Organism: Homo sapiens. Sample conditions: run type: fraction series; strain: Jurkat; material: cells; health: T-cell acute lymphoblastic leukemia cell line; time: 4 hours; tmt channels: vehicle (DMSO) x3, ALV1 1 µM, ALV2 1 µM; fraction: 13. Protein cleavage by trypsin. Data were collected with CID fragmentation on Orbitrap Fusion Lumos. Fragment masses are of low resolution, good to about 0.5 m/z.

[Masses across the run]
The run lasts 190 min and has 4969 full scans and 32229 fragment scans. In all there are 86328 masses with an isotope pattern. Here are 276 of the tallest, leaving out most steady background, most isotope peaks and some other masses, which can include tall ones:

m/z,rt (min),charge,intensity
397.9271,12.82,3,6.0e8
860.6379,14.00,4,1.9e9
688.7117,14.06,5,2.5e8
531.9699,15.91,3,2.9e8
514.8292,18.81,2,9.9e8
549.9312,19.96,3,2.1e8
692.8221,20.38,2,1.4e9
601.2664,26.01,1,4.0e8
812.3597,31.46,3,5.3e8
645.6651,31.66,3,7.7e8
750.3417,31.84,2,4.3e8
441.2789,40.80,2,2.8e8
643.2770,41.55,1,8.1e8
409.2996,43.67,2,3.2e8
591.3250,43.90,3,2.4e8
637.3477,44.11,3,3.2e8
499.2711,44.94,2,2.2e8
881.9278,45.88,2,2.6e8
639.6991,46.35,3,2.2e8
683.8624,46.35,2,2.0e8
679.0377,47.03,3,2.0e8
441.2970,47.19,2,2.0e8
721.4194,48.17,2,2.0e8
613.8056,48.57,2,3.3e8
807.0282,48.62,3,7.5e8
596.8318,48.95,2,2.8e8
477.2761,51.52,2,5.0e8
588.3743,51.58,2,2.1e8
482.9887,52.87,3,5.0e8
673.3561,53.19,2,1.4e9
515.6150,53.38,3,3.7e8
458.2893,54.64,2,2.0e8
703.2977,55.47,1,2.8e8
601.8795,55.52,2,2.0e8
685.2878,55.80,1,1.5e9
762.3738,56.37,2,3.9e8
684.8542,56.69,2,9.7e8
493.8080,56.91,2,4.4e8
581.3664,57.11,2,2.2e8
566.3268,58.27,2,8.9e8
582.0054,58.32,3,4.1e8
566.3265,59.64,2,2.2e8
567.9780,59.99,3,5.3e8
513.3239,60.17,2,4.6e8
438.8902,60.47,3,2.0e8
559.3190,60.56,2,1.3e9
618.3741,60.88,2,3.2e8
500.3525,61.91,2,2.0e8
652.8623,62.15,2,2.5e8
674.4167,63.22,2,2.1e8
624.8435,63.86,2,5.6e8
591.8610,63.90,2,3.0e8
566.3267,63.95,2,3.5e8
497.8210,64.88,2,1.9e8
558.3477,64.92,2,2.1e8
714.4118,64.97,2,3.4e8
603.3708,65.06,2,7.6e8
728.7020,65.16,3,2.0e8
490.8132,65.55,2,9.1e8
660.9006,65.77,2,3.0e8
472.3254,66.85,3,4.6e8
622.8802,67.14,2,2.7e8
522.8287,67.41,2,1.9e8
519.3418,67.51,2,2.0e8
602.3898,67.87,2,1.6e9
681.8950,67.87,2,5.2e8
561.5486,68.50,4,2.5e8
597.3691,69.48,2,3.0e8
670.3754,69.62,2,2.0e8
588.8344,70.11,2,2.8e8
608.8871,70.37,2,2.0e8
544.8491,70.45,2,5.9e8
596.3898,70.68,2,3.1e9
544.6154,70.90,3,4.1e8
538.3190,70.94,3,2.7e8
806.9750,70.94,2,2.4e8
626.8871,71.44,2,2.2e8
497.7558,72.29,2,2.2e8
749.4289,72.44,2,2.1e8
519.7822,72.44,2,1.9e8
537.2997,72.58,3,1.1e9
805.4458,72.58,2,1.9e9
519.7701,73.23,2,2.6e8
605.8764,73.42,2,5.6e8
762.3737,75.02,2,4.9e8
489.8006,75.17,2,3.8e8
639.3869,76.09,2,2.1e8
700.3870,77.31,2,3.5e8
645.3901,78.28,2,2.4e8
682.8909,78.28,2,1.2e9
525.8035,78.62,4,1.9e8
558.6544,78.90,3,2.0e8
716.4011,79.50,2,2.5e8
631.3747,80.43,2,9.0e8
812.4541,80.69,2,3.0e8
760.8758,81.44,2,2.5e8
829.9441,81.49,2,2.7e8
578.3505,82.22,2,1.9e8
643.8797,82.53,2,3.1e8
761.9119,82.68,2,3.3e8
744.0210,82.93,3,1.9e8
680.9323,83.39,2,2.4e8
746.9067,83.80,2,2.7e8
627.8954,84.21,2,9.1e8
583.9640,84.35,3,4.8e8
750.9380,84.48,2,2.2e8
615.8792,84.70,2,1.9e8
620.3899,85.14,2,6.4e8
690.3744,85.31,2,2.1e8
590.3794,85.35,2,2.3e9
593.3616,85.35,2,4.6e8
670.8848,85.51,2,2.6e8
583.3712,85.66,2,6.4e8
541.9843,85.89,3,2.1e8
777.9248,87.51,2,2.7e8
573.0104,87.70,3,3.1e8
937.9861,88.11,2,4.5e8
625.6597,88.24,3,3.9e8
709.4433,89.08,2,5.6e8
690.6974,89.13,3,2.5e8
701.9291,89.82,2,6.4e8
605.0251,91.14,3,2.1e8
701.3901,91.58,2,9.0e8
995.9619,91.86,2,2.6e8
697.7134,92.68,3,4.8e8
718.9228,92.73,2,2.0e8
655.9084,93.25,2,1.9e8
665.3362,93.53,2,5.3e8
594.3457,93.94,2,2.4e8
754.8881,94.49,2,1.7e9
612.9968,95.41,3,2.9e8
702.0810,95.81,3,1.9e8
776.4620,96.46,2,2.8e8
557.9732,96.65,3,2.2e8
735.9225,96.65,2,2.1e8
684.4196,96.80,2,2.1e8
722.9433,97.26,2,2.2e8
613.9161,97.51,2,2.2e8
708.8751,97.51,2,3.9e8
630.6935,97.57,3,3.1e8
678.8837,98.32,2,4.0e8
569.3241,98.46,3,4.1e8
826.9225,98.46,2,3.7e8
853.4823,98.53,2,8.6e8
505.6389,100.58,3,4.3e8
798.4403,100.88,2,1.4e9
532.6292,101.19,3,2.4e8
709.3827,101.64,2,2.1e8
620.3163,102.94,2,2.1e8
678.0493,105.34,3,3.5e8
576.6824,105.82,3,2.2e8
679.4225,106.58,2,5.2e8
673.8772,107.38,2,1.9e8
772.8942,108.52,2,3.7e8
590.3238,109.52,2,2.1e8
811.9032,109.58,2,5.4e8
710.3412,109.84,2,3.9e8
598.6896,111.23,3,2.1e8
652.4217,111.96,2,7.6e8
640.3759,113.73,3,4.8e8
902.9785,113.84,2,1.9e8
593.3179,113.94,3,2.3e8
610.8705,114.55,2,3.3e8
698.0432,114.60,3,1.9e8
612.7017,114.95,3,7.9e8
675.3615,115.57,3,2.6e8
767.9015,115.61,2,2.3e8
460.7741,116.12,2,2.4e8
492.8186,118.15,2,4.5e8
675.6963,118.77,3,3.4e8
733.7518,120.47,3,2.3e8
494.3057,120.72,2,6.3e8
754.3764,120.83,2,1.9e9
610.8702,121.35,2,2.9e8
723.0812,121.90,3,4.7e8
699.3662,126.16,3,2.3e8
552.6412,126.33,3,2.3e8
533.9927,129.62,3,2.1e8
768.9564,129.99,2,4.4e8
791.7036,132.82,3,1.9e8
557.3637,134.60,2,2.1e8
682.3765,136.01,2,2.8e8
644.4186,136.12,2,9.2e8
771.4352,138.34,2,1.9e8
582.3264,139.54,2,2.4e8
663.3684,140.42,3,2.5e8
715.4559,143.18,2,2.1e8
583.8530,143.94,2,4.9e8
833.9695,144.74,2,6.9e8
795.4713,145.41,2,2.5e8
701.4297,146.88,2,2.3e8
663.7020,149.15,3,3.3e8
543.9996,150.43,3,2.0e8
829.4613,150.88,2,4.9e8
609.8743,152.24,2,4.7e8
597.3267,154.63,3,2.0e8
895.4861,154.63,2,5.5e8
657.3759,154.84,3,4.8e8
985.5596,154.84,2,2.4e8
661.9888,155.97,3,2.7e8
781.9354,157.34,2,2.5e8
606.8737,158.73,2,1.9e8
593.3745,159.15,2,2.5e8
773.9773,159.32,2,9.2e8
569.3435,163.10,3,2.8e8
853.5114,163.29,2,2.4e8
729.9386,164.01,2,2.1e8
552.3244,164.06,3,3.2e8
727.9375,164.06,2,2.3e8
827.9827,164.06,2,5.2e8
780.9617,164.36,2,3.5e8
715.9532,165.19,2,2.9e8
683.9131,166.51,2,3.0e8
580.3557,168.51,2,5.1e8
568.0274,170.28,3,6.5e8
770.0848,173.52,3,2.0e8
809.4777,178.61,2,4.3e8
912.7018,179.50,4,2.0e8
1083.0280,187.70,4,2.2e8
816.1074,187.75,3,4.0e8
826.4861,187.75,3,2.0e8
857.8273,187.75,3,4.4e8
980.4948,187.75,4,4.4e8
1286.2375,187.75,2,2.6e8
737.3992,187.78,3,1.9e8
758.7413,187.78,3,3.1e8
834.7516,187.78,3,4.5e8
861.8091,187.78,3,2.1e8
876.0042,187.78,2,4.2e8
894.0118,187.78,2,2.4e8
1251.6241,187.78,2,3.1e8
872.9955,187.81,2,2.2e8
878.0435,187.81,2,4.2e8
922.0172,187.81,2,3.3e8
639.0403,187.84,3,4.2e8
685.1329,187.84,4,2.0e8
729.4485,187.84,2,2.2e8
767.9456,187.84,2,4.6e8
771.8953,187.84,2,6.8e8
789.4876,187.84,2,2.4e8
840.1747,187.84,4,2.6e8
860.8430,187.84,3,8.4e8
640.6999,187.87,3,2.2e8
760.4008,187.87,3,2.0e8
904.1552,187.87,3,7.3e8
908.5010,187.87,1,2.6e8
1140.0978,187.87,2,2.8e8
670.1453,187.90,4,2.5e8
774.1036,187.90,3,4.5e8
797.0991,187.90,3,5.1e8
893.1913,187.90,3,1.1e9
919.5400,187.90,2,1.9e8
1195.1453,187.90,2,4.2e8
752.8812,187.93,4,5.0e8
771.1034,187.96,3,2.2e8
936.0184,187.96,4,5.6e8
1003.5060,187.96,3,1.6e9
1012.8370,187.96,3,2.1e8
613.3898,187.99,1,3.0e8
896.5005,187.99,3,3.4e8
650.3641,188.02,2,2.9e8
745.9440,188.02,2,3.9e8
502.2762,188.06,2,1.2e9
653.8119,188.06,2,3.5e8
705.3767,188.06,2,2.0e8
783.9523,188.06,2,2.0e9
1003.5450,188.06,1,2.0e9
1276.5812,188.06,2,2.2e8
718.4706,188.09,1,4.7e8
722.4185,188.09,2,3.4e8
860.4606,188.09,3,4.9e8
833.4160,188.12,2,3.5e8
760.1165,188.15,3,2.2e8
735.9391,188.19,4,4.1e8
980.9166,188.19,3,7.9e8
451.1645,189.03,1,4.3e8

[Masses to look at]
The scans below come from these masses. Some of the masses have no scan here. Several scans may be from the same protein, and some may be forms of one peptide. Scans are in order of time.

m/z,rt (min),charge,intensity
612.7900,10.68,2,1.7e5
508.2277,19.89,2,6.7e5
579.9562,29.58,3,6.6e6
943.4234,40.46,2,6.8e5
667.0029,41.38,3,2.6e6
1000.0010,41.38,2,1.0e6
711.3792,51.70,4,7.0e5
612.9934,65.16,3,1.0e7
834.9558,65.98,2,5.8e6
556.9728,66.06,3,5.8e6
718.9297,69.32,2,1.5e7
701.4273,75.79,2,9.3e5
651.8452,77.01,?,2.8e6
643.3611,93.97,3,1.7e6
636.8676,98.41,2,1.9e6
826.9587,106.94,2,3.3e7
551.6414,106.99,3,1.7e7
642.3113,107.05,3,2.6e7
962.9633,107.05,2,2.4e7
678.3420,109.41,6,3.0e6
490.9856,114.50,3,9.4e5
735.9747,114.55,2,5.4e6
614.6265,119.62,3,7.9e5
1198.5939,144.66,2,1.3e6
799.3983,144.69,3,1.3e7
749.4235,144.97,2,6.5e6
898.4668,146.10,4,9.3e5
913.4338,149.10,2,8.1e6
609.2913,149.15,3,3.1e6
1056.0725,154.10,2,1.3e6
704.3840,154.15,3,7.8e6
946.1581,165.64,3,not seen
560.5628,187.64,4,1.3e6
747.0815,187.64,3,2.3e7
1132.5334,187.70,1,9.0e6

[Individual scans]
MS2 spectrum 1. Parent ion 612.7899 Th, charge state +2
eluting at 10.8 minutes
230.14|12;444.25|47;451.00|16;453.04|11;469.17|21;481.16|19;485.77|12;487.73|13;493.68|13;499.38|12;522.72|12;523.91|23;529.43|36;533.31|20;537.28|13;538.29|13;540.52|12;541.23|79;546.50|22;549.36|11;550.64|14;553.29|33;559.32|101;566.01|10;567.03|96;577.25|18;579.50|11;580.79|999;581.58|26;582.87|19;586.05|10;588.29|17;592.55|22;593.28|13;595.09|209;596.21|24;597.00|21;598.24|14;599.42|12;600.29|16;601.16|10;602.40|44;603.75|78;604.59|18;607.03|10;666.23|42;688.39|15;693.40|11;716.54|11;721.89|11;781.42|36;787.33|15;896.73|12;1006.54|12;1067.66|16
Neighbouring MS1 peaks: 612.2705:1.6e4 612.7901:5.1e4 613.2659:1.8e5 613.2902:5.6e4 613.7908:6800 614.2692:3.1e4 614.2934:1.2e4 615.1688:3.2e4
Annotation: 444.25 b2, 541.23 b3-H2O, 559.32 b3, 603.75 precursor-H2O^2, 666.23 y5, 781.42 y6
ID: [+229.1629]-VDDESM[+15.9949]QR
How sure: 0.55
Next best: another sequence or form (confidence 0.45)

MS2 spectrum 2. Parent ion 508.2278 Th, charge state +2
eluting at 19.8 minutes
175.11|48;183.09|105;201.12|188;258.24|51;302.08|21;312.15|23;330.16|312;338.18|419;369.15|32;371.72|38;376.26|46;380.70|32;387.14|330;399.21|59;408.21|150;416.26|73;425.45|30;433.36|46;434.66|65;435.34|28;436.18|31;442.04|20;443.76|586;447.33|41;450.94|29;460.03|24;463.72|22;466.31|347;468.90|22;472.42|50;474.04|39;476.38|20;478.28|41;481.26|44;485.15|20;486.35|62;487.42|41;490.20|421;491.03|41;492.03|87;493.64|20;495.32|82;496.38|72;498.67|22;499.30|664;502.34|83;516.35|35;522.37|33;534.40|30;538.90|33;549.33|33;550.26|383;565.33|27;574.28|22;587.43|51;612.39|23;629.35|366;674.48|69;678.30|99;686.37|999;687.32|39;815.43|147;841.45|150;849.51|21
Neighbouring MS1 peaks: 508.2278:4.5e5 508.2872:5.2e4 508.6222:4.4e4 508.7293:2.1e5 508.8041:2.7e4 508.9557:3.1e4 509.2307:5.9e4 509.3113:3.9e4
Annotation: 175.11 y1, 183.09 b2-H2O, 201.12 b2, 302.08 a3, 312.15 b3-H2O, 330.16 b3, 338.18 y2, 369.15 b4-H2O, 387.14 b4, 408.21 y6^2, 443.76 y7^2, 466.31 y3, 499.30 precursor-H2O^2, 550.26 b5, 612.39 y4-NH3, 629.35 y4, 678.30 b6, 686.37 y5, 687.32 y5 M+1, 815.43 y6, 841.45 b7
ID: [+42.0106]-SAEGYQYR
How sure: 0.99

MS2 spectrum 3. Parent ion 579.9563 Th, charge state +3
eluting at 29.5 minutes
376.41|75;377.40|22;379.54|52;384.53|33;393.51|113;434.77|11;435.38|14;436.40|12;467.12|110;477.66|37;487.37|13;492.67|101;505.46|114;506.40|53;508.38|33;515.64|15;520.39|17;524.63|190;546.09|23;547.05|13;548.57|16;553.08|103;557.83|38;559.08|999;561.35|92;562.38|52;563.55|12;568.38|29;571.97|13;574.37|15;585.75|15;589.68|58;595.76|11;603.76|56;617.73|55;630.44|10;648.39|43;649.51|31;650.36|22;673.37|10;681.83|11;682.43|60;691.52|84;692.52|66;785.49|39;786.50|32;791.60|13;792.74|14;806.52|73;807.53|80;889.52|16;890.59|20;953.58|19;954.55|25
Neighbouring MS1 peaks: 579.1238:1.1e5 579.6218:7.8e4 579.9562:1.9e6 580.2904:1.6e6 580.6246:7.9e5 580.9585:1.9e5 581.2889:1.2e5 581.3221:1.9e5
Annotation: 376.41 y1, 377.40 y1 M+1, 393.51 b5^2 or y7^3, 467.12 b6^2, 505.46 y2, 524.63 b7^2, 546.09 y6^2, 561.35 b3, 648.39 b4, 691.52 y3, 785.49 b5, 806.52 y4, 953.58 y5
ID: [+229.1629]-TTESHM[+15.9949]DWEK[+229.1629]
How sure: 0.99

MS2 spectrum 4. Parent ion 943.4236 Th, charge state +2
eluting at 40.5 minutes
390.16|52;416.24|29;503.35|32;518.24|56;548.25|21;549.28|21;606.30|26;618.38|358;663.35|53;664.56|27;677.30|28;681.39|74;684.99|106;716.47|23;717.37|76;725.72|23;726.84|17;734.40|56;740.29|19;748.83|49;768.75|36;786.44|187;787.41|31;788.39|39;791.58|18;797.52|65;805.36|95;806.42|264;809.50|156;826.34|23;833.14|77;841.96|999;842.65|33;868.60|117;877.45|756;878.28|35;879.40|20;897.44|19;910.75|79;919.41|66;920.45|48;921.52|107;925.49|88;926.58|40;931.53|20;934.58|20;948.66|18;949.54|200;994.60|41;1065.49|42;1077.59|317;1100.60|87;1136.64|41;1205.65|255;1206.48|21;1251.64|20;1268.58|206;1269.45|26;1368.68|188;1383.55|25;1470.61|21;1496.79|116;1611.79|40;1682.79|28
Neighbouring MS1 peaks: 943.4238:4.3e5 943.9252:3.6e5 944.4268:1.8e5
Annotation: 390.16 y4, 416.24 b2, 503.35 b3, 518.24 y5, 618.38 b4, 663.35 y6-H2O, 681.39 y6, 786.44 b6, 787.41 b6 M+1, 809.50 y7, 919.41 y8-H2O, 921.52 a7, 931.53 b7-H2O, 949.54 b7, 1077.59 b8, 1100.60 y9, 1205.65 b9, 1206.48 b9 M+1, 1251.64 y11-NH3, 1268.58 y11, 1269.45 y11 M+1, 1368.68 b10, 1383.55 y12, 1470.61 y13, 1496.79 b11, 1611.79 b12, 1682.79 b13
ID: [+229.1629]-GESDPAYQQYQDAAN
How sure: 0.99

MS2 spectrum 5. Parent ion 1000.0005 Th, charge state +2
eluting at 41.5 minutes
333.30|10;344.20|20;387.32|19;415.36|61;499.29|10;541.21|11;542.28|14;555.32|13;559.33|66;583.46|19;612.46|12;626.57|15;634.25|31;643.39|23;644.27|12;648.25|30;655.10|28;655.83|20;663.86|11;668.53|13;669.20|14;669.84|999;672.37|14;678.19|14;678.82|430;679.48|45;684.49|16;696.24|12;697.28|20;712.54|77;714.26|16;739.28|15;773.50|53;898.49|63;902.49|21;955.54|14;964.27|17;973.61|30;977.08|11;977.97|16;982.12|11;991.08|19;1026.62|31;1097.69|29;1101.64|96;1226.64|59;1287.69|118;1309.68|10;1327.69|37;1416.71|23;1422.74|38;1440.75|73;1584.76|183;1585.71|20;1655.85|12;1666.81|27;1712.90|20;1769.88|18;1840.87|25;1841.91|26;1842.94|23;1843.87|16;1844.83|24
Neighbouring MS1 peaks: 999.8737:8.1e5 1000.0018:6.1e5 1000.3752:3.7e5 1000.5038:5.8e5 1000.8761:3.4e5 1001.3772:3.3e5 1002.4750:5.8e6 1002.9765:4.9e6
Annotation: 333.30 y3, 415.36 b3, 559.33 y5, 712.54 b6, 773.50 y7, 898.49 b8, 902.49 y8, 973.61 y9, 1097.69 b11, 1101.64 y11, 1226.64 b12, 1287.69 y13, 1309.68 b13-H2O, 1327.69 b13, 1416.71 y14, 1422.74 b14-H2O, 1440.75 b14, 1584.76 y16, 1585.71 y16 M+1, 1666.81 b16, 1712.90 y18
ID: [+229.1629]-GGAPAEGEGAAETLPEASR
How sure: 0.99

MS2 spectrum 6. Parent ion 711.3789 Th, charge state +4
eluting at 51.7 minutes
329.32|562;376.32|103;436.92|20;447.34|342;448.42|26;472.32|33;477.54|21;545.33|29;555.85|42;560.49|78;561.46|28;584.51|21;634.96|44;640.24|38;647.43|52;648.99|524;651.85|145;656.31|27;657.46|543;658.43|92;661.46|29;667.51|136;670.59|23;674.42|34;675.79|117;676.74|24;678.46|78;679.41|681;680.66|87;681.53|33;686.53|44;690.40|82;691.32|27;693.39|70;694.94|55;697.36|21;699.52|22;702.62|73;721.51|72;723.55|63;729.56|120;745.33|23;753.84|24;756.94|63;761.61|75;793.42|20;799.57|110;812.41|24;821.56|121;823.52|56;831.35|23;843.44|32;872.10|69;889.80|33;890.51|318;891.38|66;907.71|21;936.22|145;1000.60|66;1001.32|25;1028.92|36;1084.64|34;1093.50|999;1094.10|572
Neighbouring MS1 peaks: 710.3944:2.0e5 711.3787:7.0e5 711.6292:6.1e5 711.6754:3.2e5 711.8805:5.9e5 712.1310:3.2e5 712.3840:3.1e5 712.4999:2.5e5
Annotation: 329.32 y4^2, 376.32 y1, 447.34 y2, 448.42 y2 M+1, 560.49 y3, 561.46 y3 M+1, 651.85 y14^3, 657.46 y4, 658.43 y4 M+1, 674.42 b4, 756.94 b10^2, 821.56 b11^2, 890.51 b6, 891.38 b6 M+1, 936.22 b13^2, 1000.60 b14^2, 1093.50 b16^2
ID: [+229.1629]-EEEGSEPPK[+229.1629]AETQEGEPIAK[+229.1629]
How sure: 0.99

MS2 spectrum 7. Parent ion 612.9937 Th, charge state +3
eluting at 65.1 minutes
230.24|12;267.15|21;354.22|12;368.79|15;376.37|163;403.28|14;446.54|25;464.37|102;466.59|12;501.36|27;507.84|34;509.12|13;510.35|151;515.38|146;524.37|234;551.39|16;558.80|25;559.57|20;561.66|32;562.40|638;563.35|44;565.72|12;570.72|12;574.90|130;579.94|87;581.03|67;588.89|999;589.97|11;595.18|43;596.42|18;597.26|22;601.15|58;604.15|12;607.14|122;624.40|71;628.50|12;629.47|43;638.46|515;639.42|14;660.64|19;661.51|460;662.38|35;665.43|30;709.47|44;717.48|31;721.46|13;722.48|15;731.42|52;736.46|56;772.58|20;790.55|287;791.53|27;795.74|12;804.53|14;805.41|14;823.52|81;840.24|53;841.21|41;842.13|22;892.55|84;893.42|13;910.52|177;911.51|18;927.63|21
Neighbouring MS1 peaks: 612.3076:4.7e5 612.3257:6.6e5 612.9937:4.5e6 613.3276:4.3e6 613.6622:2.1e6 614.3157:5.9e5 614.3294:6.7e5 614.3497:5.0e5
Annotation: 376.37 y1, 464.37 y5^2, 501.36 b3-NH3, 507.84 y6^2, 515.38 b8-H2O^2, 524.37 b8^2, 562.40 y2, 563.35 y2 M+1, 579.94 b9-H2O^2, 588.89 b9^2, 607.14 precursor-H2O^3, 629.47 b10-H2O^2, 638.46 b10^2, 661.51 y3, 662.38 y3 M+1, 665.43 b4, 731.42 b11^2, 736.46 b5, 790.55 y4, 791.53 y4 M+1, 823.52 b6, 892.55 b7-H2O, 893.42 b7-H2O M+1, 910.52 b7, 911.51 b7 M+1, 927.63 y5
ID: [+229.1629]-NSSFASSHEVWK[+229.1629]
How sure: 0.99

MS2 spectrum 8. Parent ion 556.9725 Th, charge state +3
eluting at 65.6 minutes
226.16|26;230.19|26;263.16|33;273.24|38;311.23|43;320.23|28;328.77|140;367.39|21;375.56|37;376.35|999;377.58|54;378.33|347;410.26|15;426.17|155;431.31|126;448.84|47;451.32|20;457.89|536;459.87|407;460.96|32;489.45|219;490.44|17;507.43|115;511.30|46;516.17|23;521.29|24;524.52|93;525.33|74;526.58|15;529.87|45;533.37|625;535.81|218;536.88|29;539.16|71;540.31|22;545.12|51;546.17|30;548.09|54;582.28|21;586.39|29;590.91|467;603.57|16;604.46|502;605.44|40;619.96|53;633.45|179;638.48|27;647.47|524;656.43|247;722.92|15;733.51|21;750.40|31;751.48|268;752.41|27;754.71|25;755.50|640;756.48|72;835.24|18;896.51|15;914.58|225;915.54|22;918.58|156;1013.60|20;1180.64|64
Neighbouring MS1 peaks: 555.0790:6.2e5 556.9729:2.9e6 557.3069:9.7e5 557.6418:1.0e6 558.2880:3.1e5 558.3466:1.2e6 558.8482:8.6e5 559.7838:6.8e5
Annotation: 328.77 b4^2, 376.35 y1, 378.33 b5^2, 431.31 b2, 448.84 y5-H2O^2, 457.89 y5^2, 459.87 b6^2, 489.45 y2, 490.44 y2 M+1, 507.43 y6^2, 511.30 b3-NH3, 524.52 b7-H2O^2, 533.37 b7^2, 586.39 y3-H2O, 590.91 b8^2, 604.46 y3, 605.44 y3 M+1, 619.96 y8^2, 647.47 b9^2, 656.43 b4, 733.51 y4-H2O, 751.48 y4, 752.41 y4 M+1, 755.50 b5, 756.48 b5 M+1, 914.58 y5, 915.54 y5 M+1, 918.58 b6, 1013.60 y6, 1180.64 b8
ID: [+229.1629]-SNPQVYM[+15.9949]DIK[+229.1629]
How sure: 0.99

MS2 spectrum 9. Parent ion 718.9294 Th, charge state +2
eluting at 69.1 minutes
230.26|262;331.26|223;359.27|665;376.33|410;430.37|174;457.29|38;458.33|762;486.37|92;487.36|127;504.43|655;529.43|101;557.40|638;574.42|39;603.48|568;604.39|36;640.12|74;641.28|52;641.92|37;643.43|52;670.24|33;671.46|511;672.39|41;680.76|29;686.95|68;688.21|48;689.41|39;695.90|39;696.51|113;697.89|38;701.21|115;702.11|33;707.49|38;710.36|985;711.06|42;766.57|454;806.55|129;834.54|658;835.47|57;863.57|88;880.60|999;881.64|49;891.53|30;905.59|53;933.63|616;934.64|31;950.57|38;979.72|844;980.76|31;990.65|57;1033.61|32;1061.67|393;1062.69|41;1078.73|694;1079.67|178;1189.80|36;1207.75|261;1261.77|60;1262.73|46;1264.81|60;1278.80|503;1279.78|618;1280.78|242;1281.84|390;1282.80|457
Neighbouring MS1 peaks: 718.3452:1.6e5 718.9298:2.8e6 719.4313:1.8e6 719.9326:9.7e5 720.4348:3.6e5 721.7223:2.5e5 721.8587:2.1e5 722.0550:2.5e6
Annotation: 331.26 a1, 359.27 b1, 376.33 y1, 430.37 a2, 458.33 b2, 486.37 y2-H2O, 487.36 y2-NH3, 504.43 y2, 529.43 a3, 557.40 b3, 603.48 y3, 604.39 y3 M+1, 643.43 a4, 671.46 b4, 672.39 b4 M+1, 710.36 precursor-H2O^2, 766.57 y4, 806.55 a5, 834.54 b5, 835.47 b5 M+1, 863.57 y5-NH3, 880.60 y5, 881.64 y5 M+1, 905.59 a6, 933.63 b6, 934.64 b6 M+1, 979.72 y6, 980.76 y6 M+1, 1033.61 a7, 1061.67 b7, 1062.69 b7 M+1, 1078.73 y7, 1079.67 y7 M+1
ID: [+229.1629]-EVVNYVQK[+229.1629]
How sure: 0.99

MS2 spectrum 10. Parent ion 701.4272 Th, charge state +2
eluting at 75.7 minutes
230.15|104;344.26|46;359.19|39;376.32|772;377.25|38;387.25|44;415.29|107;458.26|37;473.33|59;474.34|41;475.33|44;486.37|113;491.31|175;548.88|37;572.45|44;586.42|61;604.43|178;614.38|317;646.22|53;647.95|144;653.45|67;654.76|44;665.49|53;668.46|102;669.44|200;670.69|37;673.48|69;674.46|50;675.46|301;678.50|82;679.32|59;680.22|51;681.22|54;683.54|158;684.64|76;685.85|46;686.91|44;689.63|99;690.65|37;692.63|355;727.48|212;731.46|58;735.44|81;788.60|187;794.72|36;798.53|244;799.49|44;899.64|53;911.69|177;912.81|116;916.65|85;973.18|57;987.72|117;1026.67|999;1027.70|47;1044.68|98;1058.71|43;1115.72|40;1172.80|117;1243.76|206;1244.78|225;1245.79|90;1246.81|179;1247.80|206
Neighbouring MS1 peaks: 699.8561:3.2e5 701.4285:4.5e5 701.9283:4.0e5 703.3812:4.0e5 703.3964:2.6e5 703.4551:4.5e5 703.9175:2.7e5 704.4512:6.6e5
Annotation: 344.26 b2, 376.32 y1, 377.25 y1 M+1, 387.25 a3, 415.29 b3, 458.26 a4, 473.33 y2-H2O, 486.37 b4, 491.31 y2, 604.43 y3, 614.38 b5, 675.46 y4, 692.63 precursor-H2O^2, 727.48 b6, 788.60 y5, 798.53 b7, 799.49 b7 M+1, 899.64 y6-NH3, 911.69 b8, 912.81 b8 M+1, 916.65 y6, 987.72 y7, 1026.67 b9, 1027.70 b9 M+1, 1058.71 y8, 1115.72 y9
ID: [+229.1629]-GGAAQLALDK[+229.1629]
How sure: 0.99

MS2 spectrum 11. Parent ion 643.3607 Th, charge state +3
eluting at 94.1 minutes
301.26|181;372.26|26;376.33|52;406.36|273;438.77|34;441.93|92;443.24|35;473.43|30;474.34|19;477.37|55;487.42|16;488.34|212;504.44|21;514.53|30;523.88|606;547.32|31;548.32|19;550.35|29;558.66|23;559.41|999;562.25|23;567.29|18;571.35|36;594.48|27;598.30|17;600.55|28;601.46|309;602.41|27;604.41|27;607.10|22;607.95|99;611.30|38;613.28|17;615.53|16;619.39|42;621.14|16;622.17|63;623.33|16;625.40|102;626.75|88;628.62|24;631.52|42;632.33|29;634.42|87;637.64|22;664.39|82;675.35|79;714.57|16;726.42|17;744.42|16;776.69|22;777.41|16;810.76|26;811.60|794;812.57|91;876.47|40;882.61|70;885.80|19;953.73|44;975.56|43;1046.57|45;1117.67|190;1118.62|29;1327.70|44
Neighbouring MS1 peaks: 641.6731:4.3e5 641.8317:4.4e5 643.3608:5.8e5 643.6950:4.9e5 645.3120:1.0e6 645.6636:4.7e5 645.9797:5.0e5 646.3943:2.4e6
Annotation: 301.26 y3^2, 376.33 y1, 406.36 y5^2, 438.77 b8^2, 441.93 y6^2, 477.37 y7^2, 488.34 b9^2, 504.44 y2, 523.88 b10^2, 547.32 b3, 550.35 b11-H2O^2, 559.41 b11^2, 601.46 y3, 602.41 y3 M+1, 604.41 b4, 607.95 b12^2, 664.39 b13^2, 675.35 b5, 714.57 y4, 811.60 y5, 812.57 y5 M+1, 876.47 b8, 882.61 y6, 953.73 y7, 975.56 b9, 1046.57 b10, 1117.67 b11, 1118.62 b11 M+1, 1327.70 b13
ID: [+229.1629]-DMAGASGGVAAPLPQK[+229.1629]
How sure: 0.99

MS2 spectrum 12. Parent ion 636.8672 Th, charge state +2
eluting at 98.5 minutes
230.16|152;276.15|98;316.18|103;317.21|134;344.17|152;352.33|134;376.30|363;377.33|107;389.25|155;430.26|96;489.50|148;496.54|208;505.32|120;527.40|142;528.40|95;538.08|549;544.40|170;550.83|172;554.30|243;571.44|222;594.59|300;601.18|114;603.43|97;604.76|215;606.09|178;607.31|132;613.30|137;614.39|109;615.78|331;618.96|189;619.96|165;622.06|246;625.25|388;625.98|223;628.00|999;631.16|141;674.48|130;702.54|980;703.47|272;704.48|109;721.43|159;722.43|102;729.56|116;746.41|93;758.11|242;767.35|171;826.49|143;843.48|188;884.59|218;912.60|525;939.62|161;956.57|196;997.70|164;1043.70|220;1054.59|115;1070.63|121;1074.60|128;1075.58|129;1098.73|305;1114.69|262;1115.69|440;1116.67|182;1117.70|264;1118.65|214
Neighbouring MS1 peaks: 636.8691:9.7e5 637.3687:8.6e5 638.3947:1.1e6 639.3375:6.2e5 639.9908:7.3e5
Annotation: 317.21 b1, 430.26 b2, 527.40 b3-NH3, 544.40 b3, 571.44 y4, 628.00 precursor-H2O^2, 702.54 b5, 703.47 b5 M+1, 729.56 y6, 826.49 y7-NH3, 843.48 y7, 912.60 b7, 939.62 y8-NH3, 956.57 y8, 1098.73 b8
ID: [+229.1629]-SLNSAPLWR
How sure: 0.99

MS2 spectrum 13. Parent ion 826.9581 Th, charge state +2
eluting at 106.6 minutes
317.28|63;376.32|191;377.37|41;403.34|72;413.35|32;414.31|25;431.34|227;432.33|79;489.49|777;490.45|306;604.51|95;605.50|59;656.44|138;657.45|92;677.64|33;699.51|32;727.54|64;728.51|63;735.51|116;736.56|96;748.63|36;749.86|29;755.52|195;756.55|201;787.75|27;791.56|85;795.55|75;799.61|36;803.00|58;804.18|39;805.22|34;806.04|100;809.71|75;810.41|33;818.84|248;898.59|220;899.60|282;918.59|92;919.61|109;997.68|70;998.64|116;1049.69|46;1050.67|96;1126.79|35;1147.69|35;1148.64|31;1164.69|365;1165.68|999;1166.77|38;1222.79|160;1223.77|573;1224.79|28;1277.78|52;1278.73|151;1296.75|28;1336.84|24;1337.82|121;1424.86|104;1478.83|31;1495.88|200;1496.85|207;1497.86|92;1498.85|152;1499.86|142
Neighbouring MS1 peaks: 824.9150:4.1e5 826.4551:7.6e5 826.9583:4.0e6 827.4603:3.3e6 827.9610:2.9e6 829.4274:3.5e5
Relative to scan 8, the neutral mass is about 15.99 Da lighter. Shared peaks include scan 8's b2, b4, b5, b6, y1, y2 and y3. Shifted by that mass: scan 8's b8 to 1164.69, y4 to 735.51, y5 to 898.59, y6 to 997.68.
Annotation: 317.28 b1, 376.32 y1, 377.37 y1 M+1, 403.34 a2, 413.35 b2-H2O, 431.34 b2, 432.33 b2 M+1, 489.49 y2, 490.45 y2 M+1, 604.51 y3, 656.44 b4, 727.54 a5, 735.51 y4, 755.52 b5, 818.84 precursor-NH3^2, 898.59 y5, 918.59 b6, 997.68 y6, 1049.69 b7, 1147.69 b8-NH3, 1148.64 b8-NH3 M+1, 1164.69 b8, 1222.79 y8, 1277.78 b9, 1336.84 y9
ID: [+229.1629]-SNPQVYMDIK[+229.1629]
How sure: 0.99

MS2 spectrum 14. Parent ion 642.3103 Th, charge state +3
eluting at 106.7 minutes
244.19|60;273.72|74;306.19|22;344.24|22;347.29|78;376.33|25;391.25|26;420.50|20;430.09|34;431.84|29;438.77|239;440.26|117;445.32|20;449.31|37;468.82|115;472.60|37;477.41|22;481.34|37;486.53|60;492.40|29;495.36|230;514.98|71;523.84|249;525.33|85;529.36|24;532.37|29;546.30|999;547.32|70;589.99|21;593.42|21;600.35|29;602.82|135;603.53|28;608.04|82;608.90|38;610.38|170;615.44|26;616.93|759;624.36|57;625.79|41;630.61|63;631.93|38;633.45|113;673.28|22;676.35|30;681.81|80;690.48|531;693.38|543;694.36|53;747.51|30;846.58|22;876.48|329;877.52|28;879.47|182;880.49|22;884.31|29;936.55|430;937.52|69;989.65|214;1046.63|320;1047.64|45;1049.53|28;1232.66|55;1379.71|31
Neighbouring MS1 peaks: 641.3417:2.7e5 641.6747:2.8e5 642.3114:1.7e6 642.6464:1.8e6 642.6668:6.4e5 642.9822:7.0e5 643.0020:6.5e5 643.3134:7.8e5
Annotation: 273.72 y4^2, 344.24 b1, 347.29 y5^2, 438.77 b6^2, 440.26 y6^2, 445.32 b2, 449.31 y3, 468.82 y7^2, 495.36 b7^2, 514.98 b8-H2O^2, 523.84 b8^2, 525.33 y8^2, 529.36 y4-NH3, 532.37 b3, 546.30 y4, 547.32 y4 M+1, 589.99 y9^2, 608.04 b9-H2O^2, 615.44 b4-H2O, 616.93 b9^2, 633.45 b4, 676.35 y5-NH3, 690.48 b10^2, 693.38 y5, 694.36 y5 M+1, 747.51 b5, 876.48 b6, 877.52 b6 M+1, 879.47 y6, 880.49 y6 M+1, 936.55 y7, 937.52 y7 M+1, 989.65 b7, 1046.63 b8, 1047.64 b8 M+1, 1049.53 y8, 1232.66 b9, 1379.71 b10
ID: [+229.1629]-NTSTNEIGWFPC[+57.0215]NR
How sure: 0.99

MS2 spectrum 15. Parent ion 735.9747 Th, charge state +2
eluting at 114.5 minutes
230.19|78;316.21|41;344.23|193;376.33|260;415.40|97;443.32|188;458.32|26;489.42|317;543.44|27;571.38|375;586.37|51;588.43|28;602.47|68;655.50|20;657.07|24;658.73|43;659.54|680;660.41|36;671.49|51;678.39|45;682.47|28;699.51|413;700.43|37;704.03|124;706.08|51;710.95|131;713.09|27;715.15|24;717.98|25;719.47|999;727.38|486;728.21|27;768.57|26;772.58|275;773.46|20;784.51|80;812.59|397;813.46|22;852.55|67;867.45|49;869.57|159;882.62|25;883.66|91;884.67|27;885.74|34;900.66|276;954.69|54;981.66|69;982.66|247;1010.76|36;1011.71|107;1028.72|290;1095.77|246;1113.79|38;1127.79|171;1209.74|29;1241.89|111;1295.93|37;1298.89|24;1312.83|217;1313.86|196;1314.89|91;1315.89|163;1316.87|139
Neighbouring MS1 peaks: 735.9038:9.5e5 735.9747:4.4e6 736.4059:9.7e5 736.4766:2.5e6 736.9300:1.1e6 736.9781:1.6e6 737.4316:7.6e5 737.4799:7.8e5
Annotation: 316.21 a1, 344.23 b1, 376.33 y1, 415.40 a2, 443.32 b2, 489.42 y2, 543.44 a3, 571.38 b3, 602.47 y3, 659.54 y4, 660.41 y4 M+1, 671.49 a4, 682.47 b4-NH3, 699.51 b4, 700.43 b4 M+1, 727.38 precursor-H2O^2, 772.58 y5, 773.46 y5 M+1, 784.51 a5, 812.59 b5, 813.46 b5 M+1, 852.55 b6-NH3, 869.57 b6, 882.62 y6-H2O, 883.66 y6-NH3, 884.67 y6-NH3 M+1, 900.66 y6, 954.69 a7, 982.66 b7, 1010.76 y7-H2O, 1011.71 y7-NH3, 1028.72 y7, 1095.77 b8, 1127.79 y8
ID: [+229.1629]-NVQQIGILK[+229.1629]
How sure: 0.99

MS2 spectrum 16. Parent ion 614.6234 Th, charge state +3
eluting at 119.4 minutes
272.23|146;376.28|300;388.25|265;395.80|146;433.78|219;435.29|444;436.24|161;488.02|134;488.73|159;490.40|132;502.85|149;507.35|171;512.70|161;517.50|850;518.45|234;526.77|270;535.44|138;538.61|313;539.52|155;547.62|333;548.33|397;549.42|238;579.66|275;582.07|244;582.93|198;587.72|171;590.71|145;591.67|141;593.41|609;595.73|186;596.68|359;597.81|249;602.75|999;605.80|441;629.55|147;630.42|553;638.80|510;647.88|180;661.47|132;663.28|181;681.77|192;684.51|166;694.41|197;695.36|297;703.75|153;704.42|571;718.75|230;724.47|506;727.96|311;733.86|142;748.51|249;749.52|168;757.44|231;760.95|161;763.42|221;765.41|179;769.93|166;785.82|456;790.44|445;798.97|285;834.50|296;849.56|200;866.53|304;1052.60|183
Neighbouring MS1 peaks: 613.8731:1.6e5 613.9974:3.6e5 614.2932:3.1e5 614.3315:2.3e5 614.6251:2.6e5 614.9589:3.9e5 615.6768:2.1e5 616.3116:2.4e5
Annotation: 388.25 y4, 395.80 y7^2, 488.73 y8^2, 490.40 b2, 517.50 y5, 518.45 y5 M+1, 526.77 b6^2, 596.68 y10^2, 630.42 y6, 663.28 b8^2, 727.96 b9^2, 763.42 b10^2, 765.41 b4, 790.44 y7, 798.97 b11^2, 834.50 b12^2, 866.53 b5, 1052.60 b6
ID: [+229.1629]-M[+15.9949]LC[+57.0215]DTWC[+57.0215]IEAAAR
How sure: 0.99

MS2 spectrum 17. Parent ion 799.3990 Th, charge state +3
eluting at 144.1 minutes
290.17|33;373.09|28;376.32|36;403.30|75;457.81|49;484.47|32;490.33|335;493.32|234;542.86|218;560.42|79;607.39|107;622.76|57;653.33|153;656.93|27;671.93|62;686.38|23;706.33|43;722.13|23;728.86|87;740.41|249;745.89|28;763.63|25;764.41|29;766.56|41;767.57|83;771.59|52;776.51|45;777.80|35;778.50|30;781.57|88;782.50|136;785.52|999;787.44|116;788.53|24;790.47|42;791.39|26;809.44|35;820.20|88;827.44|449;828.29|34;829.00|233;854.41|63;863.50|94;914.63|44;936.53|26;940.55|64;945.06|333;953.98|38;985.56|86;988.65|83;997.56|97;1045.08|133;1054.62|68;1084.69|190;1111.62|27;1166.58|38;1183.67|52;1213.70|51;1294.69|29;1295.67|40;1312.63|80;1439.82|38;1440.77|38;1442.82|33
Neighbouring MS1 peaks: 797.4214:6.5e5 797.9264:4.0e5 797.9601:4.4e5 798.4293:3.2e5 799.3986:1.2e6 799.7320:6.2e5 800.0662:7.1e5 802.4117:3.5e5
Annotation: 290.17 y2, 403.30 y3, 490.33 y4, 493.32 b8^2, 542.86 b9^2, 560.42 b4, 607.39 b10^2, 653.33 y5, 656.93 y11^2, 671.93 b11^2, 706.33 y12^2, 728.86 b12^2, 740.41 y6, 776.51 b13-H2O^2, 785.52 b13^2, 809.44 y7-H2O, 820.20 b14-H2O^2, 827.44 y7, 828.29 y7 M+1, 829.00 b14^2, 863.50 b15-H2O^2, 914.63 b7, 940.55 y8, 945.06 b16-H2O^2, 985.56 b8, 988.65 b17-H2O^2, 997.56 b17^2, 1045.08 b18-H2O^2, 1054.62 y9, 1084.69 b9, 1111.62 b19^2, 1166.58 y10-NH3, 1183.67 y10, 1213.70 b10, 1312.63 y11
ID: [+229.1629]-VSGSPEQAVEENLSSYSLDR
How sure: 0.99

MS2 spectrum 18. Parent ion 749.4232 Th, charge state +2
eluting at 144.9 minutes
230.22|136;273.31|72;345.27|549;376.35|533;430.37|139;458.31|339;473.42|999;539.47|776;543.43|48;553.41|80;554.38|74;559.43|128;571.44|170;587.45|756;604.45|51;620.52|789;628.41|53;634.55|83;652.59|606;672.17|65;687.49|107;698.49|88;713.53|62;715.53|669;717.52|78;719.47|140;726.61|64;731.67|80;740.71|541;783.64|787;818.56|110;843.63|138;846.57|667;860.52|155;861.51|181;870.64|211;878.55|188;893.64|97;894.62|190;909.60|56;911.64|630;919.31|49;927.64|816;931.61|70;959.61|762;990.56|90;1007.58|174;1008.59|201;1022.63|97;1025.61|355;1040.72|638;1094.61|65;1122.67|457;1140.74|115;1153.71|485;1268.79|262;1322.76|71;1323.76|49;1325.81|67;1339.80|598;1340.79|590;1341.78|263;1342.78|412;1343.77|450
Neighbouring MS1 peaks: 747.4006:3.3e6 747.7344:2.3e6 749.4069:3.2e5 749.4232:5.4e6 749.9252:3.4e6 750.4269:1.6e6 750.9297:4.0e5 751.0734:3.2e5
Annotation: 345.27 b1, 376.35 y1, 430.37 a2, 458.31 b2, 539.47 y2, 559.43 a3, 587.45 b3, 634.55 y3-H2O, 652.59 y3, 687.49 a4, 698.49 b4-NH3, 715.53 b4, 740.71 precursor-H2O^2, 783.64 y4, 818.56 a5, 846.57 b5, 893.64 y5-H2O, 894.62 y5-NH3, 911.64 y5, 931.61 a6, 959.61 b6, 1022.63 y6-H2O, 1040.72 y6, 1094.61 a7, 1122.67 b7, 1153.71 y7
ID: [+229.1629]-DLEQMLYK[+229.1629]
How sure: 0.99

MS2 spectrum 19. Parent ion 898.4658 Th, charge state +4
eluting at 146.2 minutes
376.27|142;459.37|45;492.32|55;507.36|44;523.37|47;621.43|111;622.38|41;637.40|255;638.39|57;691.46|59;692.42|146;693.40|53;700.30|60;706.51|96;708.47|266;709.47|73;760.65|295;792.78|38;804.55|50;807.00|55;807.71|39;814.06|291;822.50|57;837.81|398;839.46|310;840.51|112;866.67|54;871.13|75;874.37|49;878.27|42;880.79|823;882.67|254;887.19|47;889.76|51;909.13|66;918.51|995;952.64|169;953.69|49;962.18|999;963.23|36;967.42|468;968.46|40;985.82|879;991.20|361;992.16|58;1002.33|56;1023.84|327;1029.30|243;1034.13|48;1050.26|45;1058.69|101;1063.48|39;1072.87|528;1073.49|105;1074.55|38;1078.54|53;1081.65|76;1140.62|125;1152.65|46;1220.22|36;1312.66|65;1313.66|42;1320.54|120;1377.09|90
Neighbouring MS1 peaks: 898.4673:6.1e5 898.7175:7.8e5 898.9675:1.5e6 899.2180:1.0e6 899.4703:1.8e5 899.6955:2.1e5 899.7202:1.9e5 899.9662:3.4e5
Annotation: 376.27 y1, 492.32 b2, 523.37 y2, 637.40 y3, 638.39 y3 M+1, 691.46 y4-NH3, 706.51 b15^3, 708.47 y4, 709.47 y4 M+1, 760.65 b16^3, 814.06 b17^3, 822.50 y5-NH3, 837.81 b18^3, 839.46 y5, 840.51 y5 M+1, 880.79 b19^3, 918.51 b20^3, 952.64 y6, 953.69 y6 M+1, 962.18 b21^3, 985.82 b22^3, 1023.84 b23^3, 1058.69 b15^2, 1063.48 y7-H2O, 1081.65 y7, 1152.65 y8, 1220.22 b17^2, 1312.66 y9, 1313.66 y9 M+1, 1320.54 b19^2, 1377.09 b20^2
ID: [+229.1629]-FDGRPTK[+229.1629]PPPNSYSLYC[+57.0215]AELMANM[+15.9949]K[+229.1629]
How sure: 0.80
Next best: [+229.1629]-FDGRPTK[+229.1629]PPPNSYSLYC[+57.0215]AELM[+15.9949]ANMK[+229.1629] (confidence 0.20)
Positional isomers that this scan does not fully resolve.

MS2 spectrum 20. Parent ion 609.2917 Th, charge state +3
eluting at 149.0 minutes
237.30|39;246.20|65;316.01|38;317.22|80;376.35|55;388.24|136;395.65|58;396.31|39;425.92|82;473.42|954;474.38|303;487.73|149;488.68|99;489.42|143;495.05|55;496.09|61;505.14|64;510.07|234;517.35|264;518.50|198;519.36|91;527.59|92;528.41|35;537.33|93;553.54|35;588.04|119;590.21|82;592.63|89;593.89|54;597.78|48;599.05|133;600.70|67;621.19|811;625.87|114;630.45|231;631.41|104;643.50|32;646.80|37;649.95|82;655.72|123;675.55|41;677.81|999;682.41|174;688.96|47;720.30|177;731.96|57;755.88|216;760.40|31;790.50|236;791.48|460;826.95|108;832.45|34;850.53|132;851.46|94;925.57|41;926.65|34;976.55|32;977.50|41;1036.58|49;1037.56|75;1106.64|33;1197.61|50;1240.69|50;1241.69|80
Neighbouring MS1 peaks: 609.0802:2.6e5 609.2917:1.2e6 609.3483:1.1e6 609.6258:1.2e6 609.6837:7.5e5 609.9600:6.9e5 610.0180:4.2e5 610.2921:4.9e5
Against scan 16, this peptide measures about 16.00 Da lighter. The peaks in common include scan 16's y4, y5, y6 and y7. Shifted by that mass, divided by the ion's charge: that scan's b5 to 850.53, b6 to 1036.58, b8^2 to 655.72, b9^2 to 720.30.
Annotation: 246.20 y2, 316.01 y6^2, 317.22 y3, 388.24 y4, 425.92 b5^2, 510.07 b6-H2O^2, 517.35 y5, 588.04 y10-H2O^2, 599.05 b7^2, 630.45 y6, 631.41 y6 M+1, 655.72 b8^2, 720.30 b9^2, 790.50 y7, 832.45 b5-H2O, 850.53 b5, 976.55 y8, 1036.58 b6
ID: [+229.1629]-MLC[+57.0215]DTWC[+57.0215]IEAAAR
How sure: 0.99

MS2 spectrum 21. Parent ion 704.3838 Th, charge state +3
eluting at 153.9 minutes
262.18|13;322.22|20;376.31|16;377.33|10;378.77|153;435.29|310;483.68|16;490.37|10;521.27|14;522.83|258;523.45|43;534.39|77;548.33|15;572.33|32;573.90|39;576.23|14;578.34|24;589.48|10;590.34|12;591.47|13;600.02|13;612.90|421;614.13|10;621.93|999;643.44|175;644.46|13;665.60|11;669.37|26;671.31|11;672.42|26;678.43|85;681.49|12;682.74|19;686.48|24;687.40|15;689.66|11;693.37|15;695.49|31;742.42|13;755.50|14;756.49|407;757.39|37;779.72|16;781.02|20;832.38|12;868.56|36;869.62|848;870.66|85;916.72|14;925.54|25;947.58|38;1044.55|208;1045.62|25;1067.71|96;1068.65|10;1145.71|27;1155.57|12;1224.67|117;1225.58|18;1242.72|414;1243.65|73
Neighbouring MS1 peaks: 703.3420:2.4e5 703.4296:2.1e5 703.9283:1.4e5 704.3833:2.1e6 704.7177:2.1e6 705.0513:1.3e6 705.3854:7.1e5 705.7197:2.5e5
Annotation: 378.77 b6^2, 435.29 b7^2, 522.83 y9^2, 534.39 b9^2, 572.33 b4, 612.90 y11-H2O^2, 621.93 y11^2, 643.44 b5, 644.46 b5 M+1, 669.37 y12-H2O^2, 672.42 y6-H2O, 678.43 y12^2, 756.49 b6, 757.39 b6 M+1, 869.62 b7, 870.66 b7 M+1, 925.54 b16^2, 947.58 y8, 1044.55 y9, 1045.62 y9 M+1, 1067.71 b9, 1068.65 b9 M+1, 1145.71 y10, 1224.67 y11-H2O, 1225.58 y11-H2O M+1, 1242.72 y11, 1243.65 y11 M+1
ID: [+229.1629]-EAAAALLPTPPC[+57.0215]ESLVSR
How sure: 0.90

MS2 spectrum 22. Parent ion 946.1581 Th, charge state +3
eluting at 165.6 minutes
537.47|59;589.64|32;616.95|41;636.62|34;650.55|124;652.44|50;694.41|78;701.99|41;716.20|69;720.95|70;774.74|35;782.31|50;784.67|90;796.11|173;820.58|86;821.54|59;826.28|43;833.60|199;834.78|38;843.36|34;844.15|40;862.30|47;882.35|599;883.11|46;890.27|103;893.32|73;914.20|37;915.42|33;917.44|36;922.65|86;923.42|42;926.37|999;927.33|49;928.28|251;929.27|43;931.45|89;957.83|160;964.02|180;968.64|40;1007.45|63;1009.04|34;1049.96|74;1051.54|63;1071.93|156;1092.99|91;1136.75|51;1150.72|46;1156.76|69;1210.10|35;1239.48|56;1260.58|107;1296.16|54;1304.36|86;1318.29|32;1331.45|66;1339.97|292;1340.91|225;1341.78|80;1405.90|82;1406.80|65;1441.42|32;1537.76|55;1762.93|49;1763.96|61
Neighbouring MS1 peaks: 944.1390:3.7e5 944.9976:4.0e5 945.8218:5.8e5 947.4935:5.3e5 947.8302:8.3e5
Annotation: 650.55 b10^2, 652.44 b4, 694.41 y6, 716.20 b11^2, 820.58 b6, 821.54 b6 M+1, 833.60 y15^2, 882.35 y16^2, 893.32 b15^2, 917.44 b7, 922.65 y8, 957.83 b16^2, 1051.54 y9, 1071.93 b18^2, 1092.99 y20^2, 1150.72 y10, 1239.48 b21^2, 1260.58 y23^2, 1331.45 b23^2, 1405.90 y13, 1406.80 y13 M+1, 1762.93 y16, 1763.96 y16 M+1
ID: [+229.1629]-STFSPAPRPEMPGTVEVESTFLAR isolated at M+1
How sure: 0.99

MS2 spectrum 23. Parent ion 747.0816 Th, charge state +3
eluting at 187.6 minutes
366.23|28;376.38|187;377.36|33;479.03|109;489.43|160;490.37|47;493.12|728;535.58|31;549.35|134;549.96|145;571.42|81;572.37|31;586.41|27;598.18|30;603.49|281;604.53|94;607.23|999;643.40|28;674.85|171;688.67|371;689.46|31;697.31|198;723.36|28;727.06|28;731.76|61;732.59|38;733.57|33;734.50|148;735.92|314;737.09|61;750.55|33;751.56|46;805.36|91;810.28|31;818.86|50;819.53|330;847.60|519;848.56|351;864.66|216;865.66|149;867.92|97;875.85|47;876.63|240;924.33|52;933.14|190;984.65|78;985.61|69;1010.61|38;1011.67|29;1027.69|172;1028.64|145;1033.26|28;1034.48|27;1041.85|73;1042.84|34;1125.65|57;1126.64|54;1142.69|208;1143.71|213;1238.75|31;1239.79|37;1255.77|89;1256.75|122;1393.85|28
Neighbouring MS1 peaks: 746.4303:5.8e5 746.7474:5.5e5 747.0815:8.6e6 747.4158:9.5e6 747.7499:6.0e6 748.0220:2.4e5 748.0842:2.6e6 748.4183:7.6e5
Annotation: 376.38 y1, 377.36 y1 M+1, 489.43 y2, 490.37 y2 M+1, 493.12 b6^2, 549.35 b7^2, 571.42 b3, 572.37 b3 M+1, 586.41 y3-NH3, 603.49 y3, 604.53 y3 M+1, 607.23 b8^2, 688.67 b9^2, 697.31 y9^2, 734.50 b4, 750.55 y4, 847.60 b5, 848.56 b5 M+1, 864.66 y5, 865.66 y5 M+1, 984.65 b6, 1010.61 y6-NH3, 1011.67 y6-NH3 M+1, 1027.69 y6, 1125.65 y7-NH3, 1142.69 y7, 1238.75 y8-NH3, 1255.77 y8
ID: [+229.1629]-NLNYLHLDYNFNLK[+229.1629]
How sure: 0.99

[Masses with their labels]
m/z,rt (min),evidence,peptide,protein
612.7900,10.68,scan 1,[+229.1629]-VDDESM[+15.9949]QR (uncertain),"PRPF8, if the peptide is right"
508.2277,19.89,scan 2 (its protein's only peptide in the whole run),[+42.0106]-SAEGYQYR,PIK3R1 (rests on one peptide)
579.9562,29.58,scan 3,[+229.1629]-TTESHM[+15.9949]DWEK[+229.1629],UBTF
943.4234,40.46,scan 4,[+229.1629]-GESDPAYQQYQDAAN,PDIA4
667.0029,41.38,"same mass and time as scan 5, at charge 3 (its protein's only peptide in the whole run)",[+229.1629]-GGAPAEGEGAAETLPEASR,DNMT3A (rests on one peptide)
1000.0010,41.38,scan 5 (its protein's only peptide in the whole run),[+229.1629]-GGAPAEGEGAAETLPEASR,DNMT3A (rests on one peptide)
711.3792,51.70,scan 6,[+229.1629]-EEEGSEPPK[+229.1629]AETQEGEPIAK[+229.1629],PPIE
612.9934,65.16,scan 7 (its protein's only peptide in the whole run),[+229.1629]-NSSFASSHEVWK[+229.1629],POLR3F (rests on one peptide)
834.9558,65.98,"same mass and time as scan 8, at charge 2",[+229.1629]-SNPQVYM[+15.9949]DIK[+229.1629],PPIE
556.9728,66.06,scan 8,[+229.1629]-SNPQVYM[+15.9949]DIK[+229.1629],PPIE
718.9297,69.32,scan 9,[+229.1629]-EVVNYVQK[+229.1629],RMI1
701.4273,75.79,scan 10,[+229.1629]-GGAAQLALDK[+229.1629],ACADVL
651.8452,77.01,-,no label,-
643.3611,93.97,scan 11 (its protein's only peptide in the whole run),[+229.1629]-DMAGASGGVAAPLPQK[+229.1629],LRP12 (rests on one peptide)
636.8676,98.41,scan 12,[+229.1629]-SLNSAPLWR,ZZEF1
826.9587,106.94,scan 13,[+229.1629]-SNPQVYMDIK[+229.1629],PPIE
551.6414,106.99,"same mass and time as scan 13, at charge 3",[+229.1629]-SNPQVYMDIK[+229.1629],PPIE
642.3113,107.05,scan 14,[+229.1629]-NTSTNEIGWFPC[+57.0215]NR,VAV1
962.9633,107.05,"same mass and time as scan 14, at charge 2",[+229.1629]-NTSTNEIGWFPC[+57.0215]NR,VAV1
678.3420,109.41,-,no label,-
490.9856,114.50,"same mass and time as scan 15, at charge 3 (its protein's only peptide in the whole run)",[+229.1629]-NVQQIGILK[+229.1629],POLRMT (rests on one peptide)
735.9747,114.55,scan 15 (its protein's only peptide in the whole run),[+229.1629]-NVQQIGILK[+229.1629],POLRMT (rests on one peptide)
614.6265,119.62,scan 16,[+229.1629]-M[+15.9949]LC[+57.0215]DTWC[+57.0215]IEAAAR,ACADVL
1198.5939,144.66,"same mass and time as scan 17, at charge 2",[+229.1629]-VSGSPEQAVEENLSSYSLDR,TACC3
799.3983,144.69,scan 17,[+229.1629]-VSGSPEQAVEENLSSYSLDR,TACC3
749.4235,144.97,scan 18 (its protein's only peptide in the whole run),[+229.1629]-DLEQMLYK[+229.1629],CCDC77 (rests on one peptide)
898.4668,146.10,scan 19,[+229.1629]-FDGRPTK[+229.1629]PPPNSYSLYC[+57.0215]AELMANM[+15.9949]K[+229.1629] (site uncertain),UBTF
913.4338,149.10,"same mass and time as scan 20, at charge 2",[+229.1629]-MLC[+57.0215]DTWC[+57.0215]IEAAAR,ACADVL
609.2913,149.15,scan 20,[+229.1629]-MLC[+57.0215]DTWC[+57.0215]IEAAAR,ACADVL
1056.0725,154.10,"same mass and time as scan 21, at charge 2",[+229.1629]-EAAAALLPTPPC[+57.0215]ESLVSR,ZZEF1
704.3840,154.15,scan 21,[+229.1629]-EAAAALLPTPPC[+57.0215]ESLVSR,ZZEF1
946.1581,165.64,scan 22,[+229.1629]-STFSPAPRPEMPGTVEVESTFLAR isolated at M+1,PHF3
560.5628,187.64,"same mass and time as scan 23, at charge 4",[+229.1629]-NLNYLHLDYNFNLK[+229.1629],PRPF8
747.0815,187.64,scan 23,[+229.1629]-NLNYLHLDYNFNLK[+229.1629],PRPF8
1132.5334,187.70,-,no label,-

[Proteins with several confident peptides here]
- Scans 3 and 19: 2 peptides of Nucleolar transcription factor 1 (UBTF, P17480). These scans cover residues 48-57 and 293-317 of its 764 residues.
- Scans 6, 8 and 13: 2 peptides of Peptidyl-prolyl cis-trans isomerase E (PPIE, Q9UNP9). These scans cover residues 115-134 and 138-147 of its 301 residues.
- Scans 10, 16 and 20: 2 peptides of Very long-chain specific acyl-CoA dehydrogenase, mitochondrial (ACADVL, P49748). These scans cover residues 42-51 and 601-613 of its 655 residues.
- Scans 12 and 21: 2 peptides of Zinc finger ZZ-type and EF-hand domain-containing protein 1 (ZZEF1, O43149). These scans cover residues 58-75 and 2211-2219 of its 2961 residues.